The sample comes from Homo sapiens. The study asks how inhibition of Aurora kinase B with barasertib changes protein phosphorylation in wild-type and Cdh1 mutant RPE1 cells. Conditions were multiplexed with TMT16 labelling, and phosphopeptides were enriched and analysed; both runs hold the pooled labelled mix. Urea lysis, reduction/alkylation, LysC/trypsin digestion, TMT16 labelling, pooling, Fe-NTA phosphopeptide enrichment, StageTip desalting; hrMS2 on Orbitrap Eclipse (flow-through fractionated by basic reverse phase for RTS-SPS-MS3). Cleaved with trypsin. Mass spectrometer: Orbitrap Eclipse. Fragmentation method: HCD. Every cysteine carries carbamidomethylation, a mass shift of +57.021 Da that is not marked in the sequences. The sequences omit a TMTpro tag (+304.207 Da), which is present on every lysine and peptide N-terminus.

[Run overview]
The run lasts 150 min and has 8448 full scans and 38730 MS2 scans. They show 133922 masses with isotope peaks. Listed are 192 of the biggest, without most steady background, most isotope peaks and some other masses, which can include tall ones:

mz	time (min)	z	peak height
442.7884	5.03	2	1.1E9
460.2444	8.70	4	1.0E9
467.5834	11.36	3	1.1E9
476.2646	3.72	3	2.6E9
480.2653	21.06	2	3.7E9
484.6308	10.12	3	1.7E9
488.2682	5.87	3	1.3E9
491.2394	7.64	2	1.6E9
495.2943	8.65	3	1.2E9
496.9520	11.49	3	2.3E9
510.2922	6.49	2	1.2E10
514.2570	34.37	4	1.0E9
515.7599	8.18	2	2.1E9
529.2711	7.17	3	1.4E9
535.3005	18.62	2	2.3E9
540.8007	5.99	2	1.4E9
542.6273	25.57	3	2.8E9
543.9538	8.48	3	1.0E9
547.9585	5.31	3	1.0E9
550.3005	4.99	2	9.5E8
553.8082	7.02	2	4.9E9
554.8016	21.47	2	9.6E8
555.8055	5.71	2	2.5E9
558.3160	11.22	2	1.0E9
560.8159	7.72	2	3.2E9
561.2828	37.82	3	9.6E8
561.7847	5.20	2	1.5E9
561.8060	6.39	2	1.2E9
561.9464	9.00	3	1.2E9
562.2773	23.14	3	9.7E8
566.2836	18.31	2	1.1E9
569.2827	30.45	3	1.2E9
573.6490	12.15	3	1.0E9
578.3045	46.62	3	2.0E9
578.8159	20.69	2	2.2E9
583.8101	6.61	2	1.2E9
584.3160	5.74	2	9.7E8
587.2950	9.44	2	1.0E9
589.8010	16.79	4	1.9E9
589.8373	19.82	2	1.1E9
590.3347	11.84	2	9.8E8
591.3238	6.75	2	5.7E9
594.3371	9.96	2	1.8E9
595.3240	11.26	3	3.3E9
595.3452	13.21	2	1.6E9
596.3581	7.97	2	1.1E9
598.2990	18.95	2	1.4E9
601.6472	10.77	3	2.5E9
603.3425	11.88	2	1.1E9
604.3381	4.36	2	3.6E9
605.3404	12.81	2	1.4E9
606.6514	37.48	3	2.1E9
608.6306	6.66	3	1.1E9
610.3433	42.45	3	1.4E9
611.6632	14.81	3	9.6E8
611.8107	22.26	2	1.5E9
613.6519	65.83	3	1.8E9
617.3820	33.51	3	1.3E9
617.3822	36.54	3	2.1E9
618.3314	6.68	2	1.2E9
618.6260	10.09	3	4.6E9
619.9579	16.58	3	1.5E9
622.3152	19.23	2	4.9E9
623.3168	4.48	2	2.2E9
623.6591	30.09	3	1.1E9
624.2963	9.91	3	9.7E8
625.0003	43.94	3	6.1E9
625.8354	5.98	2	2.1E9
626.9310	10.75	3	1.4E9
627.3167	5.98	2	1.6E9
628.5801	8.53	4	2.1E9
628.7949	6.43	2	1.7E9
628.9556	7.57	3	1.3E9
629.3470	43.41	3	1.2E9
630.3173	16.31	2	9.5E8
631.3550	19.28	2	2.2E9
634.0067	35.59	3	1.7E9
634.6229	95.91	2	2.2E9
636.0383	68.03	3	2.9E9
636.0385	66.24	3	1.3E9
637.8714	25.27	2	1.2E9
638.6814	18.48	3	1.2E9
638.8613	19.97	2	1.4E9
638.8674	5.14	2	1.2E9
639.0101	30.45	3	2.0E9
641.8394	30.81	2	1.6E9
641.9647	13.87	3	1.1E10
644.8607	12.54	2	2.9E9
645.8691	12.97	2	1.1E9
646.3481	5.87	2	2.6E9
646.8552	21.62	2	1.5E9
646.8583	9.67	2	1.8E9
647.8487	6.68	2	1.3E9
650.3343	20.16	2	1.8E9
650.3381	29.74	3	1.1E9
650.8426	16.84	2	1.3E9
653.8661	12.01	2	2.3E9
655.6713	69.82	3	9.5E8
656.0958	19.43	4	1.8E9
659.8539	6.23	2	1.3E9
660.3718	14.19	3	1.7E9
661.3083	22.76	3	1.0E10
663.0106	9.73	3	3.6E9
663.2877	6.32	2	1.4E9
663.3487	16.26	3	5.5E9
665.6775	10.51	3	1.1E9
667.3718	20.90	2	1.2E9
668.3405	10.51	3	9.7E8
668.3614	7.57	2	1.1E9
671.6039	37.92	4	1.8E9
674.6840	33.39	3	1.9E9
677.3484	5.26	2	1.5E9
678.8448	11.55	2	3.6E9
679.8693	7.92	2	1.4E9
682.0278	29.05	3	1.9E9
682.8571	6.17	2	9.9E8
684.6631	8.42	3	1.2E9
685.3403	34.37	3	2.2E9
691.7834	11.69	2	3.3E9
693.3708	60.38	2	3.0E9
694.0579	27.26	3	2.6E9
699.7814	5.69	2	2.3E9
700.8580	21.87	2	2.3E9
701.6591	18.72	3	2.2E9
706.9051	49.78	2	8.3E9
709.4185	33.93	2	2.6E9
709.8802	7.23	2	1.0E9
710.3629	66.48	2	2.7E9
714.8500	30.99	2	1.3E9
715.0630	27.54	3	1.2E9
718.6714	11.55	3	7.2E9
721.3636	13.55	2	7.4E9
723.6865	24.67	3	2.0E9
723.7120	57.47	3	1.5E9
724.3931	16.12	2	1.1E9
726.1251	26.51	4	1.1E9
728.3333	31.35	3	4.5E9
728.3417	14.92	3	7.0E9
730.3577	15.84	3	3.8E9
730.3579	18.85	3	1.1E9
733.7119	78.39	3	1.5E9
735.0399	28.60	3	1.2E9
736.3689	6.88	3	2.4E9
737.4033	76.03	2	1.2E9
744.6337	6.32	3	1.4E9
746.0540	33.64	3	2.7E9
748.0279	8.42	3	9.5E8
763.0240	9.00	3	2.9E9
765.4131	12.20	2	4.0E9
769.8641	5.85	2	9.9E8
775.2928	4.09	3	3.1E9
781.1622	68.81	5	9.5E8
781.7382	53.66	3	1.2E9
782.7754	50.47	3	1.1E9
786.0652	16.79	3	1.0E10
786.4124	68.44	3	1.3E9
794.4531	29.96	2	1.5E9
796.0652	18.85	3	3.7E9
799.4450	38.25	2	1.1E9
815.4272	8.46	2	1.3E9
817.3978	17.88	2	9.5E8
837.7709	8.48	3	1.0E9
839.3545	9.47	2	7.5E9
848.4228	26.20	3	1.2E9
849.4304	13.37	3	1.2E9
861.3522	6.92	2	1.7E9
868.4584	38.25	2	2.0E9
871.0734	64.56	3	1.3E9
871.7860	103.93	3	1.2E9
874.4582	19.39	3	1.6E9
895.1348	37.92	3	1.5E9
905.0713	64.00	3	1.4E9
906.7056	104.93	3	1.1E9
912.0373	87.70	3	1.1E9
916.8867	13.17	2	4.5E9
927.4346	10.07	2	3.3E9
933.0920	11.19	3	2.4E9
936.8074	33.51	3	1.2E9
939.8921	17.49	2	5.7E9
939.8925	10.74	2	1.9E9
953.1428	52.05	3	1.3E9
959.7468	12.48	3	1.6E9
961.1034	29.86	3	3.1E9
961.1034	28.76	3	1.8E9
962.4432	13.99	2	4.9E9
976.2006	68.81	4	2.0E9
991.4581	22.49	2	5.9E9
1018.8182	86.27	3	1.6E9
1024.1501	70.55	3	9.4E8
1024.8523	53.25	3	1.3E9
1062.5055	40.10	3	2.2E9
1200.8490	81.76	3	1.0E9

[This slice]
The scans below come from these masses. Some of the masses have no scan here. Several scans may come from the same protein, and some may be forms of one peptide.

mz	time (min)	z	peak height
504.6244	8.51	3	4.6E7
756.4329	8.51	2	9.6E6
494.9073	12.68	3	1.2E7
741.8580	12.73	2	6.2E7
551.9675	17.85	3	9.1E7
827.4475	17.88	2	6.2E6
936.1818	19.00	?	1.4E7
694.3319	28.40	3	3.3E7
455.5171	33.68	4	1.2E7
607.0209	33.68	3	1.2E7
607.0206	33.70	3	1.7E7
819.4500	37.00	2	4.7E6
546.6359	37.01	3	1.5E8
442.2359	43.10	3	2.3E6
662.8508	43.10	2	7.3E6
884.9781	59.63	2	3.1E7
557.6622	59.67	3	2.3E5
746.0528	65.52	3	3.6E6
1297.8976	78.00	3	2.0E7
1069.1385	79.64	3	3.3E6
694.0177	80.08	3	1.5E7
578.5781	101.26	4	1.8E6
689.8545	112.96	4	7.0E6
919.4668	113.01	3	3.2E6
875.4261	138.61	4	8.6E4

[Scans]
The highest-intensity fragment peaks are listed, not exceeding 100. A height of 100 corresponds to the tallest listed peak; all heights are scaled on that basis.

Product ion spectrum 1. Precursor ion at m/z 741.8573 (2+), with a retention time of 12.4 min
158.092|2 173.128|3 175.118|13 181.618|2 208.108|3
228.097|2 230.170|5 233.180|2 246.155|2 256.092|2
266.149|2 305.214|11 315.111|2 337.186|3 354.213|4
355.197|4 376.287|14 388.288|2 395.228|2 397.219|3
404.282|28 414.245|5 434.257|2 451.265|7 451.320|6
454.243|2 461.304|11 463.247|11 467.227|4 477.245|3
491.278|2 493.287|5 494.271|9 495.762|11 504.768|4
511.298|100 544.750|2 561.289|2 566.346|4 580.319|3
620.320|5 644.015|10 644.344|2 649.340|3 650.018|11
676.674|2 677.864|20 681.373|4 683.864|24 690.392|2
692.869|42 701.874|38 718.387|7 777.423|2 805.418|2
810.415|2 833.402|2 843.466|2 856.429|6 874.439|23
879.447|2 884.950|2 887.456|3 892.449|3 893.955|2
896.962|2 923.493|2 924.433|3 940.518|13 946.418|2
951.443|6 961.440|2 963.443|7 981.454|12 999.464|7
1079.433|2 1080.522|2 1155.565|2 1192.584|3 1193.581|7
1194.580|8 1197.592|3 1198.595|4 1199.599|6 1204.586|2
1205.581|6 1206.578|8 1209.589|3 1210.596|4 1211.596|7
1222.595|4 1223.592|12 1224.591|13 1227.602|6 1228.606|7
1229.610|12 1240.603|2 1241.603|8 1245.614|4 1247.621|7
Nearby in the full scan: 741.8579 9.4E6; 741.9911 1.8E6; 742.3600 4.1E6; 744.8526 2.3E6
Explained peaks: y1 +R (175.118), y2 +A (246.155), y4 +PA (414.245), y5 +P (511.298), y10 (1079.433), b1 +V (404.282), b2 +G (461.304), b4 +PC (718.387), b5 +S (805.418), y1-NH3 (158.092), y4-NH3 (397.219), y5-NH3 (494.271), y6-H3PO4 (580.319), y9-H3PO4 (924.433), y10-H3PO4 (981.454), b6-H3PO4 (874.439), a1 (376.287), a4 (690.392), a5 (777.423), p-H3PO4(2+) (692.869), int PPA (266.149), int GPC (315.111), int PPAA (337.186), intact tag (305.214)
Rank 1: VGPCSS[+79.9663]PPAAR - 0.99
Source protein: Disks large homolog 5 (DLG5, Q8TDM6)

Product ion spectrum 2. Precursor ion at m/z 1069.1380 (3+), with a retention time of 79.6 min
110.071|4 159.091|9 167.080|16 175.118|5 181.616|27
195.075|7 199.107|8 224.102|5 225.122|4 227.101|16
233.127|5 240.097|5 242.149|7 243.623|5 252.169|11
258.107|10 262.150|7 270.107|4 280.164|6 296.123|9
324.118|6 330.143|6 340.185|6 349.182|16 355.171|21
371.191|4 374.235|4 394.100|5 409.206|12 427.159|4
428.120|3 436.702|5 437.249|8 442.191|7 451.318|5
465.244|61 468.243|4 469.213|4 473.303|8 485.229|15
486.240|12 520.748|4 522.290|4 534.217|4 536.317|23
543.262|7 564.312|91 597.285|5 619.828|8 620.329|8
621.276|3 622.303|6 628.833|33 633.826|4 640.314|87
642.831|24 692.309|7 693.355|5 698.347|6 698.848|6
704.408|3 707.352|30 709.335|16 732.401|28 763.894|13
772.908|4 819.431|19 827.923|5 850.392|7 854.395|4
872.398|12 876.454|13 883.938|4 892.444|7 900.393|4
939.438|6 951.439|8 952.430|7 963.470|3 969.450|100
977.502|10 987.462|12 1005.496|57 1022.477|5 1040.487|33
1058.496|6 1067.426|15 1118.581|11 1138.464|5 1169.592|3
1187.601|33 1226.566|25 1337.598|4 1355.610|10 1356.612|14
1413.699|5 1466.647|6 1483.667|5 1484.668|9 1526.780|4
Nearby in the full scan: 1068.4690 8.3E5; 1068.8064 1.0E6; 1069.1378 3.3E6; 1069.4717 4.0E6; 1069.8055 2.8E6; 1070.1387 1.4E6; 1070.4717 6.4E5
Explained peaks: y1 +R (175.118), y2 +S (262.150), y3 +S (349.182), y4 +H (486.240), y4(2+) (243.623), y5 +G (543.262), y6 +P (640.314), y9 +PYS[+79.9663] (1067.426), y9(2+) (534.217), y10 +A (1138.464), b1 +C (465.244), b2 +V (564.312), b4 +PA (732.401), b5 +S (819.431), b6 +G (876.454), b7 +E (1005.496), b8 +L (1118.581), y4-NH3 (469.213), y6-H2O (622.303), y7-H3PO4 (709.335), y7-H3PO4(2+) (355.171), y8-H3PO4 (872.398), y8-H3PO4(2+) (436.702), y9-H3PO4 (969.450), y9-H3PO4(2+) (485.229), y10-H3PO4 (1040.487), y10-H3PO4(2+) (520.748), y11-H3PO4 (1226.566), y12-H3PO4 (1355.610), y13-H3PO4 (1483.667), b9-H3PO4 (1187.601), b11-H3PO4 (1413.699), b12-H3PO4 (1526.780), a1 (437.249), a2 (536.317), a4 (704.408), a7 (977.502), int PE-CO (199.107), int PE (227.101), int QE-H2O (240.097), int LQ (242.149), int QE (258.107), int PEL (340.185), int ELQ (371.191), int S[+79.9663]PE (394.100), int PYS[+79.9663] (428.120), int PASGE (442.191), int PELQ (468.243), int PELQE (597.285), imm H (110.071), imm W (159.091), y12-H3PO4+i (1356.612)
Rank 1: CVPASGELS[+79.9663]PELQEWAPYS[+79.9663]PGHSSR - 0.99
Source protein: Disks large homolog 5 (DLG5, Q8TDM6)

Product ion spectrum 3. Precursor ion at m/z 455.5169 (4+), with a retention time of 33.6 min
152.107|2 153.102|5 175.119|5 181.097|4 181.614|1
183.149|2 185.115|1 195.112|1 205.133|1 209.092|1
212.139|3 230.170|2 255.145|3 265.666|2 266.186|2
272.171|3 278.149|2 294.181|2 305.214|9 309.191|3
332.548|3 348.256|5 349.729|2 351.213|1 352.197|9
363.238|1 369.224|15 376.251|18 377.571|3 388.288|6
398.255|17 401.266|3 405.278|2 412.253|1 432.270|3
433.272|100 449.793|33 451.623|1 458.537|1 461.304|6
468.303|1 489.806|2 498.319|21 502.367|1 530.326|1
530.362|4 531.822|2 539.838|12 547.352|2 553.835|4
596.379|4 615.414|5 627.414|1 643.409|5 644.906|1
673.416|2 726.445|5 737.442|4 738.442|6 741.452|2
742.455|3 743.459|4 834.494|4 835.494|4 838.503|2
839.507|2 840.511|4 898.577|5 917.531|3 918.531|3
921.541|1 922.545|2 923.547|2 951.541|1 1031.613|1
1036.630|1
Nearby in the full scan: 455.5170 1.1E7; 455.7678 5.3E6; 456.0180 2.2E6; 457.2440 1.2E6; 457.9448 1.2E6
Explained peaks: y1 +R (175.119), y2 +P (272.171), y3 +P (369.224), y3(2+) (185.115), y4(2+) +K (401.266), y5 +P (898.577), y5(2+) (449.793), y6(2+) +P (498.319), y6(3+) (332.548), b1 +A (376.251), b2 +G (433.272), b3 +P (530.326), b4 +L (643.409), y2-NH3 (255.145), y3-H2O (351.213), y3-NH3 (352.197), y6-NH3(2+) (489.806), y7-H3PO4(2+) (539.838), y8-H3PO4(2+) (596.379), y9-H3PO4(2+) (644.906), y10-H3PO4(2+) (673.416), b5-H3PO4 (726.445), a1 (348.256), a2 (405.278), a4 (615.414), int PP (195.112), int PK-CO (502.367), int PK (530.362), int PPK (627.414), intact tag (305.214)
Rank 1: AGPLT[+79.9663]PPKPPR - 0.99
Source protein: Disks large homolog 5 (DLG5, Q8TDM6)

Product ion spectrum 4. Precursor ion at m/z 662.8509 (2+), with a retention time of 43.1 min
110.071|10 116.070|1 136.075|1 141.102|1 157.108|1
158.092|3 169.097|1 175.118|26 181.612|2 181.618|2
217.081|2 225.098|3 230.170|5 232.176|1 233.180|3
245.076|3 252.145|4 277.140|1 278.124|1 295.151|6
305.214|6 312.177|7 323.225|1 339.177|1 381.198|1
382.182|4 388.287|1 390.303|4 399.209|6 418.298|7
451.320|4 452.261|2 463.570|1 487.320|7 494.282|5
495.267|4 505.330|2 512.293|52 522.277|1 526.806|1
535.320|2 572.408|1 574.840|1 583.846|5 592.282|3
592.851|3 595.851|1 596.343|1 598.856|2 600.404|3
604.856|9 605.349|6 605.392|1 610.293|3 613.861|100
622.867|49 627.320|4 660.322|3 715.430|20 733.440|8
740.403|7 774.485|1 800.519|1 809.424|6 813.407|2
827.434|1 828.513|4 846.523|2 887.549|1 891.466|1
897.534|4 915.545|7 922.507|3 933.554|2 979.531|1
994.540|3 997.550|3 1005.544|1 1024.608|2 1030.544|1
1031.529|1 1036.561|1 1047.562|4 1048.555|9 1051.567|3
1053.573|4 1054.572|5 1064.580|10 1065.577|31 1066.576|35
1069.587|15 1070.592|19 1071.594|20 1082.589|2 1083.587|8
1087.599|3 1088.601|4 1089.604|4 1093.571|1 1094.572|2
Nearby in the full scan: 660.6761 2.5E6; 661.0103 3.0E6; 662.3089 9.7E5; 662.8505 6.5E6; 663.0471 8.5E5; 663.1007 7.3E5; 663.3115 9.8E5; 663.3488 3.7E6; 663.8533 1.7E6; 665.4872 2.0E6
Explained peaks: y1 +R (175.118), y2 +H (312.177), y3 +S (399.209), y4 +L (512.293), y5 +D (627.320), y6 +L (740.403), b1 +L (418.298), b4 +S[+79.9663]LD (813.407), y1-H2O (157.108), y1-NH3 (158.092), y2-NH3 (295.151), y3-H2O (381.198), y3-NH3 (382.182), y4-H2O (494.282), y4-NH3 (495.267), y5-NH3 (610.293), y7-H3PO4 (809.424), b2-H3PO4 (487.320), b3-H3PO4 (600.404), b4-H3PO4 (715.430), b5-H3PO4 (828.513), b6-H3PO4 (915.545), b7-H3PO4(2+) (526.806), a1 (390.303), p-H3PO4(2+) (613.861), int SH (225.098), imm H (110.071), intact tag (305.214)
Rank 1: LS[+79.9663]LDLSHR - 0.99
Source protein: Disks large homolog 5 (DLG5, Q8TDM6)

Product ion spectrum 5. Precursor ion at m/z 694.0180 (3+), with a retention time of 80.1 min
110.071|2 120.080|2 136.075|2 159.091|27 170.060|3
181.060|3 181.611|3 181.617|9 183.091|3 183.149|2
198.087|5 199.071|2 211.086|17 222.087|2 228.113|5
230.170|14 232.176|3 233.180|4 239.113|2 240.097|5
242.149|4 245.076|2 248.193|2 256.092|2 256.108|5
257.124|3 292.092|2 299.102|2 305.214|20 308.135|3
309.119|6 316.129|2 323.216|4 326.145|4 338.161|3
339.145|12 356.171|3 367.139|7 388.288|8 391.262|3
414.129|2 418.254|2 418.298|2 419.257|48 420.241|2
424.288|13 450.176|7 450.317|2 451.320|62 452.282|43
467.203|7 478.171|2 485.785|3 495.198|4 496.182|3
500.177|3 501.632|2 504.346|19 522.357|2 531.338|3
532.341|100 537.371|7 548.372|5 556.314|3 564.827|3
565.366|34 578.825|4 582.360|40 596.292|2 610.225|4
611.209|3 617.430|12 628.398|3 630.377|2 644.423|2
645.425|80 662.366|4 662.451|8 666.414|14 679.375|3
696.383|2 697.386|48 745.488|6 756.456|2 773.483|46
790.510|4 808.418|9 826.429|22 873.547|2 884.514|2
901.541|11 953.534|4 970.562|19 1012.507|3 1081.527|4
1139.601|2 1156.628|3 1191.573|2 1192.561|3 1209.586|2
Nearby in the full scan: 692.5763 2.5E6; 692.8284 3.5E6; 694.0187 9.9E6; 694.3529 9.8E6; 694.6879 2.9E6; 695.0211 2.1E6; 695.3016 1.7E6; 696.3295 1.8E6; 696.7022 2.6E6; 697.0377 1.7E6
Explained peaks: y1 +K (451.320), y2 +M (582.360), y3 +D (697.386), y4 +E (826.429), y5 +W (1012.507), b1 +N (419.257), b2 +L (532.341), b3 +L (645.425), b4 +Q (773.483), b5 +Q (901.541), y3-H2O (679.375), y4-H2O (808.418), y6-H3PO4 (1081.527), y7-H3PO4 (1209.586), b3-NH3 (628.398), b4-NH3 (756.456), b5-NH3 (884.514), b6-H3PO4 (970.562), a1 (391.262), a2 (504.346), a3 (617.430), a4 (745.488), a5 (873.547), int LQ (242.149), int ED (245.076), int QQ (257.124), int WE (316.129), imm W (159.091), intact tag (305.214)
Rank 1: NLLQQS[+79.9663]WEDMK - 0.99
Source protein: Disks large homolog 5 (DLG5, Q8TDM6)

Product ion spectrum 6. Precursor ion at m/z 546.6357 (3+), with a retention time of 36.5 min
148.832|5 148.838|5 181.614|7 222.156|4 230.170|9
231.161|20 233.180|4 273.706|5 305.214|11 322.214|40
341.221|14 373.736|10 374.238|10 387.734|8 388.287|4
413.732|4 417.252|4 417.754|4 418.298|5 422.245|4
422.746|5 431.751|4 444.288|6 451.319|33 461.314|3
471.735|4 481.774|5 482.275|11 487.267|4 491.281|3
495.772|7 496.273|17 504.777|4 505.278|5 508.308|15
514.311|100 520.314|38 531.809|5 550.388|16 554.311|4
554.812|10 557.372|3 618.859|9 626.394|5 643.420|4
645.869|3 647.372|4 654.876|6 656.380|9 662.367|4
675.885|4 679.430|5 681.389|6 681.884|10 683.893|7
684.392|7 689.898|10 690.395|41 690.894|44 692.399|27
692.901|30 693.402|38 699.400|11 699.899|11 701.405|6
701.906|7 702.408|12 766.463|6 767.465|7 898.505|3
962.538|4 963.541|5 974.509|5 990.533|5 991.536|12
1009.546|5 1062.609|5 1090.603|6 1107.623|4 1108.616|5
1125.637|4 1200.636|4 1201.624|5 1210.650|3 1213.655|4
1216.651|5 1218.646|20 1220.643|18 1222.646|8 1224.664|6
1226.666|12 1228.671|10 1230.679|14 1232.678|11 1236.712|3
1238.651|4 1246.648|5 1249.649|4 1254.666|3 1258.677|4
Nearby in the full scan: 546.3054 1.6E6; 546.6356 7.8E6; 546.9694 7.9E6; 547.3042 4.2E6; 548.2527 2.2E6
Explained peaks: y1 +K (451.319), y2 +V (550.388), y3 +E (679.430), y4 +S (766.463), b1 +R (461.314), b1(2+) (231.161), b2-NH3 (557.372), b3-H3PO4 (643.420), b3-H3PO4(2+) (322.214), b4-H3PO4(2+) (387.734), b6-H3PO4 (990.533), b6-H3PO4(2+) (495.772), intact tag (305.214)
Rank 1: RLS[+79.9663]MSEVK - 0.99
Source protein: Disks large homolog 5 (DLG5, Q8TDM6)

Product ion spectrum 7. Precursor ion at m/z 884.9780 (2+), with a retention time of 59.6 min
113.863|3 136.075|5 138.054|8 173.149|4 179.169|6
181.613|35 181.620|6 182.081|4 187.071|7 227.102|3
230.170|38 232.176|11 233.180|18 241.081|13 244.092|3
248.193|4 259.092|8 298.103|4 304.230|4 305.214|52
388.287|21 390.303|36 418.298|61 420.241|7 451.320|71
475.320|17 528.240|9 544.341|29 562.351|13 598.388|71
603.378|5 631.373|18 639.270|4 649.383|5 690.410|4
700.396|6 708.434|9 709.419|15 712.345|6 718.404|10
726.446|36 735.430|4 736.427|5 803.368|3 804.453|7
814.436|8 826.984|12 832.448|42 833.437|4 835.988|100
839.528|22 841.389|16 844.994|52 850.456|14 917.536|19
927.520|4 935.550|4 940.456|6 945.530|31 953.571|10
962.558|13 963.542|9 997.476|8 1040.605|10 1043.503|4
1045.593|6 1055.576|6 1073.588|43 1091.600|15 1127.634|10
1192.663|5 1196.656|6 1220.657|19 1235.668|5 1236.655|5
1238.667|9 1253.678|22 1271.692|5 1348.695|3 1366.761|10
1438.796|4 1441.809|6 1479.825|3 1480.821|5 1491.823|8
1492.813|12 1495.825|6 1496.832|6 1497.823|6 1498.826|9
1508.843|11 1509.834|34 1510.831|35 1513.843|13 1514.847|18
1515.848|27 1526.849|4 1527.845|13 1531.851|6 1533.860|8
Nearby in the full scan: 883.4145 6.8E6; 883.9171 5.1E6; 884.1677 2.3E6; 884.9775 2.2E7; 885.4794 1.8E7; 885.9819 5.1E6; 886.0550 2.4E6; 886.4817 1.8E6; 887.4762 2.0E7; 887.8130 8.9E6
Explained peaks: y1 +K (451.320), y2 +F (598.388), y3 +Q (726.446), y4 +L (839.528), y5 +N (953.571), b1 +L (418.298), b2 +G (475.320), b3 +S (562.351), b4 +S (649.383), b7 +S[+79.9663]NL (1043.503), y3-H2O (708.434), y3-NH3 (709.419), y8-H3PO4 (1196.656), y9-H3PO4 (1253.678), b3-H2O (544.341), b4-H2O (631.373), b5-H3PO4 (718.404), b6-H3PO4 (832.448), b7-H3PO4 (945.530), b8-H3PO4 (1073.588), b9-H3PO4 (1220.657), a1 (390.303), p-H3PO4(2+) (835.988), intact tag (305.214)
Rank 1: LGSSS[+79.9663]NLQFK - 0.40; or LGS[+79.9663]SSNLQFK - 0.35; or LGSS[+79.9663]SNLQFK - 0.25
Positional isomers that this scan does not fully resolve.
Source protein: Disks large homolog 5 (DLG5, Q8TDM6)

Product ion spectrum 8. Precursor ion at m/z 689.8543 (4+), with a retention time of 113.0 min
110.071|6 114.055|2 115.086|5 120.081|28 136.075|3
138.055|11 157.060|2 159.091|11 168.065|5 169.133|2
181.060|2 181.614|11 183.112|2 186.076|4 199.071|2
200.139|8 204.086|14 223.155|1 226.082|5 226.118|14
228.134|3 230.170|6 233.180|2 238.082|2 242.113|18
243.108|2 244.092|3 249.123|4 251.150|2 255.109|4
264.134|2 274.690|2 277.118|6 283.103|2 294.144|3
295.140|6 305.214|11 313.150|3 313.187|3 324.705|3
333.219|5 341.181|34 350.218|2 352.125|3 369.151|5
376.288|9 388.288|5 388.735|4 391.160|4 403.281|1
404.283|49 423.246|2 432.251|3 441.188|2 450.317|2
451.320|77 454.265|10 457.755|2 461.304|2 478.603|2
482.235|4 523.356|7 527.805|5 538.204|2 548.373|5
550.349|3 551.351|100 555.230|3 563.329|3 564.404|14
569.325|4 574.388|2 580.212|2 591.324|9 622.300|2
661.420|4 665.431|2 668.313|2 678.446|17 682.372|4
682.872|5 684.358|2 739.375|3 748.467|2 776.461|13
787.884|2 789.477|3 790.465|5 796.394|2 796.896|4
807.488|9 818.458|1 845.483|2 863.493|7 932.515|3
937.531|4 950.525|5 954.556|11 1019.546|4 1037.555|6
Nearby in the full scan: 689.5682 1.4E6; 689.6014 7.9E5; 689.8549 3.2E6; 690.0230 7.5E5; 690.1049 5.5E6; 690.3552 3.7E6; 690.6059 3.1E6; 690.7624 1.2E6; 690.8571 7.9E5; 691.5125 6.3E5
Explained peaks: y1 +K (451.320), y2 +I (564.404), y3 +N (678.446), y4 +E (807.488), y5 +F (954.556), b1 +V (404.283), b2 +F (551.351), b4 +PQ (776.461), b5 +S (863.493), b6 +S (950.525), b7 +S (1037.555), y3-NH3 (661.420), y4-H2O (789.477), y4-NH3 (790.465), y5-NH3 (937.531), b5-H2O (845.483), b6-H2O (932.515), b7-H2O (1019.546), a1 (376.288), a2 (523.356), a4 (748.467), int NI-CO (200.139), int EN-H2O (226.082), int PQ (226.118), int NI (228.134), int QN (243.108), int EN (244.092), int FE-CO (249.123), int FE (277.118), int PQS-H2O (295.140), int PQS (313.150), int FEN (391.160), imm F (120.081), imm W (159.091), intact tag (305.214)
Rank 1: VFPQSSSWS[+79.9663]GQNIFENIK - 0.90; or VFPQSSS[+79.9663]WSGQNIFENIK - 0.05
Positional isomers that this scan does not fully resolve.
Source protein: Disks large homolog 5 (DLG5, Q8TDM6)

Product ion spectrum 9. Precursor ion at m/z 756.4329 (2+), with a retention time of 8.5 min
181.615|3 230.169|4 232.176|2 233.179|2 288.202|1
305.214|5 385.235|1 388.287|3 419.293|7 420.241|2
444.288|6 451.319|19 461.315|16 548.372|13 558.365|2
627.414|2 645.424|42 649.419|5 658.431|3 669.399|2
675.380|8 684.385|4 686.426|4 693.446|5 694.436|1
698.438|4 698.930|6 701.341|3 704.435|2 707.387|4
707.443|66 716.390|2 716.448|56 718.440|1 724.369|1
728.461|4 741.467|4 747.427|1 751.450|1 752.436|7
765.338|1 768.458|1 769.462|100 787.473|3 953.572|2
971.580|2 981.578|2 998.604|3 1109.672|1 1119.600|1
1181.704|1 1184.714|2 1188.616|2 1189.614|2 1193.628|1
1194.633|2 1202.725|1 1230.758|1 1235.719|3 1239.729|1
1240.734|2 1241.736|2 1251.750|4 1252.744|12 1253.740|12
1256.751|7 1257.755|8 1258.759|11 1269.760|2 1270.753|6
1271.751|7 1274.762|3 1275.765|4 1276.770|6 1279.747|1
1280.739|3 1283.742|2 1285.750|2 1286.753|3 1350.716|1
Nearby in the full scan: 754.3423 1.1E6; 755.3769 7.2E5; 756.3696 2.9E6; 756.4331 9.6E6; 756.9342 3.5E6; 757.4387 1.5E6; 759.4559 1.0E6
Explained peaks: y1 +K (451.319), y2 +P (548.372), y3 +P (645.424), b1 +R (461.315), b2 +P (558.365), b3 +Q (686.426), y3-H2O (627.414), y4-H3PO4 (728.461), y6-H3PO4 (953.572), b3-NH3 (669.399), b4-H3PO4 (769.462), b4-H3PO4(2+) (385.235), a3 (658.431), p-H3PO4(2+) (707.443), p-H2O(2+) (747.427), intact tag (305.214)
Rank 1: RPQT[+79.9663]PPK - 0.99
Source protein: Disks large homolog 5 (DLG5, Q8TDM6)

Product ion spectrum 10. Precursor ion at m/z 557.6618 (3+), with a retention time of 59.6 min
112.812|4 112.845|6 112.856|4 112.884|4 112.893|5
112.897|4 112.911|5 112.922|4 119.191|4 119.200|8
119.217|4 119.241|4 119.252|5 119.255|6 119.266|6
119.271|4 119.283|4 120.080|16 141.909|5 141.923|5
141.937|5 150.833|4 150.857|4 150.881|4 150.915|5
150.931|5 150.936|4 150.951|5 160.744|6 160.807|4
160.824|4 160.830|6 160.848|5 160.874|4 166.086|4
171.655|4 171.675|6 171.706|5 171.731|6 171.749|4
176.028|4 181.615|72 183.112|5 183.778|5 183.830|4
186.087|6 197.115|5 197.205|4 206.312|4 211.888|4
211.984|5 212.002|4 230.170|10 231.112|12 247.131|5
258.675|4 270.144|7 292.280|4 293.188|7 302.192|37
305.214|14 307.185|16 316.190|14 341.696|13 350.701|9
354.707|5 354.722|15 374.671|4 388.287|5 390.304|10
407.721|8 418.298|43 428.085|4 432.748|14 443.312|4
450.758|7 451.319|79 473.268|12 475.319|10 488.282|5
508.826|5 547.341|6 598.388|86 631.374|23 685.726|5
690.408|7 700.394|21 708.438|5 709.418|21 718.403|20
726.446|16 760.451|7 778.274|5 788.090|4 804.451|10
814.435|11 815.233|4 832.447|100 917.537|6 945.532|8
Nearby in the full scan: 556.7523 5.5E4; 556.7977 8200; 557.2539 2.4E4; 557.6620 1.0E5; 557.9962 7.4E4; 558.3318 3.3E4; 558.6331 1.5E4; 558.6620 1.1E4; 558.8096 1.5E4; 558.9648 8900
Explained peaks: y1 +K (451.319), y2 +F (598.388), y3 +Q (726.446), b1 +L (418.298), b2 +G (475.319), b4 +S[-18.0106]S (631.374), b5 +S (718.403), b6 +N (832.447), b7 +L (945.532), y3-H2O (708.438), y3-NH3 (709.418), b5-H2O (700.394), b6-H2O (814.435), a1 (390.304), a5 (690.408), a6 (804.451), a7 (917.537), imm F (120.080), intact tag (305.214)
Rank 1: LGS[-18.0106]SSNLQFK - 0.40; or LGSS[-18.0106]SNLQFK - 0.40; or LGSSS[-18.0106]NLQFK - 0.05
Positional isomers that this scan does not fully resolve.
Source protein: Disks large homolog 5 (DLG5, Q8TDM6)

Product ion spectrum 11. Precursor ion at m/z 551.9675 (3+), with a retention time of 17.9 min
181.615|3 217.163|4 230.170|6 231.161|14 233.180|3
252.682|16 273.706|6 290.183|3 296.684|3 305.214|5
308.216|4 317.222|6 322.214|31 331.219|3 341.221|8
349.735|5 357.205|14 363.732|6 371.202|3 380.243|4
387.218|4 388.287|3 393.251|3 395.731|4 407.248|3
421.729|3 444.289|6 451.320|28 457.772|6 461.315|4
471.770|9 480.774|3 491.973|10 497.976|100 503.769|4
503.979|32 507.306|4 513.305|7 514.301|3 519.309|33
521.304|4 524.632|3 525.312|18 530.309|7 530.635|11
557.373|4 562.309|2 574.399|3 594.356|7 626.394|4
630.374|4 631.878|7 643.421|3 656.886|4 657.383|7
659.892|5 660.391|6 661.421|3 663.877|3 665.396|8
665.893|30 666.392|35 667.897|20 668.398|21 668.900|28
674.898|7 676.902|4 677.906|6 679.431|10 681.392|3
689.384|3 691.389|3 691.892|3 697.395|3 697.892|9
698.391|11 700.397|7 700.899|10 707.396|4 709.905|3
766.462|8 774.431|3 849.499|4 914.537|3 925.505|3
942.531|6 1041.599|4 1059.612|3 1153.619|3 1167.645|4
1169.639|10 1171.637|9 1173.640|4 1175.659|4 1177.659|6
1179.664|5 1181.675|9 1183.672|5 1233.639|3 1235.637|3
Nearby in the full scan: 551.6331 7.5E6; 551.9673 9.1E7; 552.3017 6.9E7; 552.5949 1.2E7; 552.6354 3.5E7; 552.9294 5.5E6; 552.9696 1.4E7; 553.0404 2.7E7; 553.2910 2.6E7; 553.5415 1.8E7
Compared with scan 6, this peptide measures about 16.00 Da heavier. Recurring here: scan 6's b1, b1(2+), y1, y3 and y4.
Explained peaks: y1 +K (451.320), y3 +EV (679.431), y4 +S (766.462), b1 +R (461.315), b1(2+) (231.161), b2 +L (574.399), b3(2+) +S[+79.9663] (371.202), y3-H2O (661.421), y5-CH4SO (849.499), b2-NH3 (557.373), b3-H3PO4 (643.421), b3-H3PO4(2+) (322.214), b4-H3PO4(2+) (395.731), b6-H3PO4(2+) (503.769), p-H3PO4(3+) (519.309), p-CH4SO(3+) (530.635), intact tag (305.214)
Rank 1: RLS[+79.9663]M[+15.9949]SEVK - 0.99
Source protein: Disks large homolog 5 (DLG5, Q8TDM6)

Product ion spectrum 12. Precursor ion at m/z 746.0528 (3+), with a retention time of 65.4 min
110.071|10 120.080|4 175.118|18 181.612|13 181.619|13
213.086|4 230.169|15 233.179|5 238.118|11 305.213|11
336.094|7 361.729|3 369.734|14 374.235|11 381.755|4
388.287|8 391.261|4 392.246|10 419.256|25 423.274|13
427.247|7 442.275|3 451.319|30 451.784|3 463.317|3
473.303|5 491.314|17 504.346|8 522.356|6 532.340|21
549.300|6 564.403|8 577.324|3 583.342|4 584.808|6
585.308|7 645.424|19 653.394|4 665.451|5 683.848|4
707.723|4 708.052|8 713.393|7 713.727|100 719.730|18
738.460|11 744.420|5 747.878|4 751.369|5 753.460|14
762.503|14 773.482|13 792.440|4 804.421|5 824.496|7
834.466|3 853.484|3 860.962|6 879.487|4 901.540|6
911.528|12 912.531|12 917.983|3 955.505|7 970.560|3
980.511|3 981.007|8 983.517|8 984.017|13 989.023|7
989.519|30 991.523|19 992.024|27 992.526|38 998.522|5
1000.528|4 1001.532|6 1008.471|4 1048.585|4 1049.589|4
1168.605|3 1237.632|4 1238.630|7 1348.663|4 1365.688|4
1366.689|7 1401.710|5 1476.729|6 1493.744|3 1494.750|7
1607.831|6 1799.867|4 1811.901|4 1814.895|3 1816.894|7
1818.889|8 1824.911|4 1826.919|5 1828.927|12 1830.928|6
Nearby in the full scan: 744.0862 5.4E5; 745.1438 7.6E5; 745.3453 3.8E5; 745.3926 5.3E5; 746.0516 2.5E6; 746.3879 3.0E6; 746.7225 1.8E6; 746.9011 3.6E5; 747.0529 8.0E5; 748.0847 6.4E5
Relative to scan 5, the neutral mass is about 156.10 Da heavier. Recurring here: scan 5's b1, b2, b3, b4 and b5. Moved by the same mass: that scan's y2 to 738.460 (y3 here), y3 to 853.484 (y4 here), y5 to 1168.605 (y6 here).
Explained peaks: y1 +R (175.118), y3 +MK (738.460), y3(2+) (369.734), y4 +D (853.484), y4(2+) (427.247), y6 +WE (1168.605), y6(2+) (584.808), b1 +N (419.256), b2 +L (532.340), b3 +L (645.424), b4 +Q (773.482), b5 +Q (901.540), y7-H3PO4 (1237.632), y8-H3PO4 (1365.688), y9-H3PO4 (1493.744), y11-H2O (1799.867), b6-H3PO4 (970.560), a1 (391.261), a2 (504.346), p-H3PO4(3+) (713.393), intact tag (305.213), y6(2+)+i (585.308), y7-H3PO4+i (1238.630)
Rank 1: NLLQQS[+79.9663]WEDMKR - 0.99
Source protein: Disks large homolog 5 (DLG5, Q8TDM6)

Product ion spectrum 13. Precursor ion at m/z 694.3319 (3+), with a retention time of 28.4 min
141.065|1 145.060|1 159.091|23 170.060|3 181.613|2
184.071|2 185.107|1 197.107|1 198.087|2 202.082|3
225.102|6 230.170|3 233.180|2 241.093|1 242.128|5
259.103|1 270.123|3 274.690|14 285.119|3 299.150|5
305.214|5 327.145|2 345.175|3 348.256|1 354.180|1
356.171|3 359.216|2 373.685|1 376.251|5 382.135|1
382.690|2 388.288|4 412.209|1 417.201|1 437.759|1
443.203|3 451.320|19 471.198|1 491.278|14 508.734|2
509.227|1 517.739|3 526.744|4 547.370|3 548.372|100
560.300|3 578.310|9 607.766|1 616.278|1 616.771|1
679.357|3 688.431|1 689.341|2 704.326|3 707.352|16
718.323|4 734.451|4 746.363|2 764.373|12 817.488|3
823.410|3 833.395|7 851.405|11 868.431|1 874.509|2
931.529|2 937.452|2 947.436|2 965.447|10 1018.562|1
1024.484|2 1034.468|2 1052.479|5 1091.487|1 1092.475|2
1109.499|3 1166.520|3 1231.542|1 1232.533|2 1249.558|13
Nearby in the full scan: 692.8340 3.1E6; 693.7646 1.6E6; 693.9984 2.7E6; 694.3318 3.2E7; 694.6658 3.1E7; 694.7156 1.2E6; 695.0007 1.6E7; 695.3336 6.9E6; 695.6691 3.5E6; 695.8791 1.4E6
Explained peaks: y1 +K (451.320), y2 +P (548.372), y2(2+) (274.690), y3 +W (734.451), b1 +A (376.251), b2 +D (491.278), b3 +S (578.310), b4 +E (707.352), b5 +G (764.373), b6 +S (851.405), b7 +N (965.447), b8 +S (1052.479), b9 +G (1109.499), b10 +G (1166.520), y3-NH3(2+) (359.216), y4-H3PO4 (817.488), y5-H3PO4 (874.509), y5-H3PO4(2+) (437.759), y6-H3PO4 (931.529), y7-H3PO4 (1018.562), b3-H2O (560.300), b4-H2O (689.341), b5-H2O (746.363), b6-H2O (833.395), b7-H2O (947.436), b8-H2O (1034.468), b9-H2O (1091.487), b9-NH3 (1092.475), b11-H3PO4 (1249.558), a1 (348.256), a4 (679.357), a6 (823.410), a7 (937.452), a8 (1024.484), int GS (145.060), int SN-H2O (184.071), int SN (202.082), int GSN-H2O (241.093), int GSN (259.103), imm W (159.091), intact tag (305.214)
Rank 1: ADSEGSNSGGT[+79.9663]WPK - 0.99
Source protein: Disks large homolog 5 (DLG5, Q8TDM6)

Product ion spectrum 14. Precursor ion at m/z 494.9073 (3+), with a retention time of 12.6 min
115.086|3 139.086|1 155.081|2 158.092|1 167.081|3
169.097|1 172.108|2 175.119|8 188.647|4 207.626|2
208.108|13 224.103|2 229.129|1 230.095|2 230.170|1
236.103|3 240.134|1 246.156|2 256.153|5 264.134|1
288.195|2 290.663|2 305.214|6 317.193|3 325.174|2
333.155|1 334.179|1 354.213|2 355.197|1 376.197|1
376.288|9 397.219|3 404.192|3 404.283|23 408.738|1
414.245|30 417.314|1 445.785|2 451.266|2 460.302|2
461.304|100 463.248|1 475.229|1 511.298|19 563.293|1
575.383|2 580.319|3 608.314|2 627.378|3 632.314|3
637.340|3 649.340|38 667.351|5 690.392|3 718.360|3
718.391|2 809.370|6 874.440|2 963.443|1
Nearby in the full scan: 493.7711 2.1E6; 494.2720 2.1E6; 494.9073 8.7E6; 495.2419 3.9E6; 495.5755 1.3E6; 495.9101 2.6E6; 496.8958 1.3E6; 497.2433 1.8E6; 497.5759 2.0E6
The same neutral mass as scan 1, at another charge and at about the same time. Shared peaks include that scan's b1, b2, b4, y1, y2, y4 and y5.
Explained peaks: y1 +R (175.119), y2 +A (246.156), y3 +A (317.193), y4 +P (414.245), y4(2+) (207.626), y5 +P (511.298), y5(2+) (256.153), b1 +V (404.283), b2 +G (461.304), b4 +PC (718.391), y1-NH3 (158.092), y2-NH3 (229.129), y4-NH3 (397.219), y6-H3PO4 (580.319), y6-H3PO4(2+) (290.663), y7-H3PO4 (667.351), y7-H3PO4(2+) (334.179), b6-H3PO4 (874.440), a1 (376.288), a4 (690.392), int GP (155.081), int PA (169.097), int PAA (240.134), intact tag (305.214)
Rank 1: VGPCSS[+79.9663]PPAAR - 0.95
Source protein: Disks large homolog 5 (DLG5, Q8TDM6)

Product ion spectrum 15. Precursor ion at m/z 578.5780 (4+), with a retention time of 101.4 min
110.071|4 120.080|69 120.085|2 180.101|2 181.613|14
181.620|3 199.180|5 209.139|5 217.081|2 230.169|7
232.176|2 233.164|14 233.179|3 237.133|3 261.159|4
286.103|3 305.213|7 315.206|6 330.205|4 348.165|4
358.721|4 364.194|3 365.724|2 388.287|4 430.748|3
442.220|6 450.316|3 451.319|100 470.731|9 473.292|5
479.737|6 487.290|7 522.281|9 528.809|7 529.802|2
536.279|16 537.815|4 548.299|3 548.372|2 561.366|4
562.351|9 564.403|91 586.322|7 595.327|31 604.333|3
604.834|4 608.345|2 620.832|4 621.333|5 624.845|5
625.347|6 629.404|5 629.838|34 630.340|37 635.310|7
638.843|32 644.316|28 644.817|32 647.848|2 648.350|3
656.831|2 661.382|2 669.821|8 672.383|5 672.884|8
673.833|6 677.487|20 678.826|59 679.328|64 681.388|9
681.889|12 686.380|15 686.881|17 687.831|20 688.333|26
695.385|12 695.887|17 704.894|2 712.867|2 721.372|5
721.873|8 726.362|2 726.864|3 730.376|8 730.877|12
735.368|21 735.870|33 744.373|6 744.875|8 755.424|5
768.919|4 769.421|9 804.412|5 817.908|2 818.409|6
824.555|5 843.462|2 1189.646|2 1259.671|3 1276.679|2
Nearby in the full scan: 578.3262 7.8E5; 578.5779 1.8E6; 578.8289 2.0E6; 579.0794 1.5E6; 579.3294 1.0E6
Explained peaks: y1 +K (451.319), y2 +L (564.403), y3 +I (677.487), y4 +F (824.555), b3(2+) +RVS[+79.9663] (364.194), b6(2+) +SSG (479.737), b7(2+) +L (536.279), b9(2+) +TD (644.316), b10(2+) +S (687.831), b11(2+) +L (744.373), b12(2+) +F (817.908), b3-H3PO4 (629.404), b3-H3PO4(2+) (315.206), b4-H3PO4(2+) (358.721), b5-H2O(2+) (442.220), b6-H3PO4(2+) (430.748), b6-H2O(2+) (470.731), b7-H3PO4(2+) (487.290), b8-H3PO4(2+) (537.815), b9-H3PO4 (1189.646), b9-H3PO4(2+) (595.327), b9-H2O(2+) (635.310), b10-H3PO4 (1276.679), b10-H3PO4(2+) (638.843), b10-H2O(2+) (678.826), b11-H3PO4(2+) (695.385), b11-H2O(2+) (735.368), b12-H3PO4(2+) (768.919), int TD (217.081), int LF-CO (233.164), int LF (261.159), imm F (120.080), intact tag (305.213), b9(2+)+i (644.817), b10-H2O(2+)+i (679.328), b10(2+)+i (688.333), b11-H3PO4(2+)+i (695.887), b11-H2O(2+)+i (735.870), b11(2+)+i (744.875)
Rank 1: RVS[+79.9663]SSGLTDSLFILK - 0.95
Source protein: DENN domain-containing protein 1B (DENND1B, Q6P3S1)

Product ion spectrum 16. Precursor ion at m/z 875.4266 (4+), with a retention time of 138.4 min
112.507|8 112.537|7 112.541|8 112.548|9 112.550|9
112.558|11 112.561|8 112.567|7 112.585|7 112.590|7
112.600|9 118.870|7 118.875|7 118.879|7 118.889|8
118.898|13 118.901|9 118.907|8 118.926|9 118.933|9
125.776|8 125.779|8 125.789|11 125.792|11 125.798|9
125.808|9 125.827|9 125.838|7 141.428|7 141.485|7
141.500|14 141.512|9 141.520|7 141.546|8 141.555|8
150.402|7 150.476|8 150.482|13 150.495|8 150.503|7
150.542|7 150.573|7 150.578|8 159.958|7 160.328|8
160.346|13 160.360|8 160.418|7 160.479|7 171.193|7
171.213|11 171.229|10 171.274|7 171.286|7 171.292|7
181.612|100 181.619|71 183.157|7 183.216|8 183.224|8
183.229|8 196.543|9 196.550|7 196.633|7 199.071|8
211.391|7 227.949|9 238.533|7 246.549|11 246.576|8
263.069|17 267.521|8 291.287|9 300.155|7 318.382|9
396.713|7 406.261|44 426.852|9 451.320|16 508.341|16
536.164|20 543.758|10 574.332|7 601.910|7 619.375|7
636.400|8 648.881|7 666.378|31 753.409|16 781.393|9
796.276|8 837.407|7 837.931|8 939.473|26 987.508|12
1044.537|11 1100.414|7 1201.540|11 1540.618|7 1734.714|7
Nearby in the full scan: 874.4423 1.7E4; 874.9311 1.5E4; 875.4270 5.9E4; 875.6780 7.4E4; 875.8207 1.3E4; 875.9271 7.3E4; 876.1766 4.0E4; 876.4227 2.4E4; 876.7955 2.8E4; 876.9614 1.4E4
Explained peaks: y1 +K (451.320), y2 +G (508.341), y3 +Q (636.400), b1 +T (406.261), b3 +PY (666.378), b4 +S (753.409), b6 +GE (939.473), b8 +M[+15.9949]D (1201.540), y3-NH3 (619.375), y7-H3PO4 (1044.537), y12-H3PO4(2+) (781.393), y13-H3PO4(2+) (837.931), y16-H3PO4(2+) (987.508)
Rank 1: TPYSGEM[+15.9949]DLLGEILDTLSTHS[+79.9663]SDQGK - 0.35; or TPYSGEM[+15.9949]DLLGEILDTLSTHSS[+79.9663]DQGK - 0.20; or TPYSGEM[+15.9949]DLLGEILDT[+79.9663]LSTHSSDQGK - 0.15; or TPYSGEM[+15.9949]DLLGEILDTLS[+79.9663]THSSDQGK - 0.15
Positional isomers that this scan does not fully resolve.
Source protein: DENN domain-containing protein 1B (DENND1B, Q6P3S1)

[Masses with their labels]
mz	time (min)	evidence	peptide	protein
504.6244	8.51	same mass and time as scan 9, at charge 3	RPQT[+79.9663]PPK	DLG5
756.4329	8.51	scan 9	RPQT[+79.9663]PPK	DLG5
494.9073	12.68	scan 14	VGPCSS[+79.9663]PPAAR	DLG5
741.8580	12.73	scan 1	VGPCSS[+79.9663]PPAAR	DLG5
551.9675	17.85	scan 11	RLS[+79.9663]M[+15.9949]SEVK	DLG5
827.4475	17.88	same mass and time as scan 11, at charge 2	RLS[+79.9663]M[+15.9949]SEVK	DLG5
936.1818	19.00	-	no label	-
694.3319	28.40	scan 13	ADSEGSNSGGT[+79.9663]WPK	DLG5
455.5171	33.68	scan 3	AGPLT[+79.9663]PPKPPR	DLG5
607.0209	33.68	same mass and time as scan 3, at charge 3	AGPLT[+79.9663]PPKPPR	DLG5
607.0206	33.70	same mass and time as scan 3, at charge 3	AGPLT[+79.9663]PPKPPR	DLG5
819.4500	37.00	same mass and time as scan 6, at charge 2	RLS[+79.9663]MSEVK	DLG5
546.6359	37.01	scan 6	RLS[+79.9663]MSEVK	DLG5
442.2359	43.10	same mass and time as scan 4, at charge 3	LS[+79.9663]LDLSHR	DLG5
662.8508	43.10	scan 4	LS[+79.9663]LDLSHR	DLG5
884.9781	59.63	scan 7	LGSSS[+79.9663]NLQFK (site uncertain)	DLG5
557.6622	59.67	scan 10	LGS[-18.0106]SSNLQFK (site uncertain)	DLG5
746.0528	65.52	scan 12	NLLQQS[+79.9663]WEDMKR	DLG5
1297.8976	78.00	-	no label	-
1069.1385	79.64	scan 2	CVPASGELS[+79.9663]PELQEWAPYS[+79.9663]PGHSSR	DLG5
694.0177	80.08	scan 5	NLLQQS[+79.9663]WEDMK	DLG5
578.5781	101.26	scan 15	RVS[+79.9663]SSGLTDSLFILK	DENND1B
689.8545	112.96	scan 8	VFPQSSSWS[+79.9663]GQNIFENIK (site uncertain)	DLG5
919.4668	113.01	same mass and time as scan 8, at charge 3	VFPQSSSWS[+79.9663]GQNIFENIK (site uncertain)	DLG5
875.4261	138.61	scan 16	TPYSGEM[+15.9949]DLLGEILDTLSTHS[+79.9663]SDQGK (site uncertain)	DENND1B

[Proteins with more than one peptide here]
- Scans 1, 2, 3, 4, 5, 6, 7, 8, 9, 10, 11, 12, 13 and 14: 11 peptides of Disks large homolog 5 (DLG5, Q8TDM6). These scans cover residues 259-270, 795-812, 936-949, 981-987, 1007-1017, 1138-1162, 1204-1214, 1231-1238, 1261-1270 and 1664-1671 of its 1919 residues.
- Scans 15 and 16: 2 peptides of DENN domain-containing protein 1B (DENND1B, Q6P3S1). These scans cover residues 559-584 and 650-664 of its 775 residues.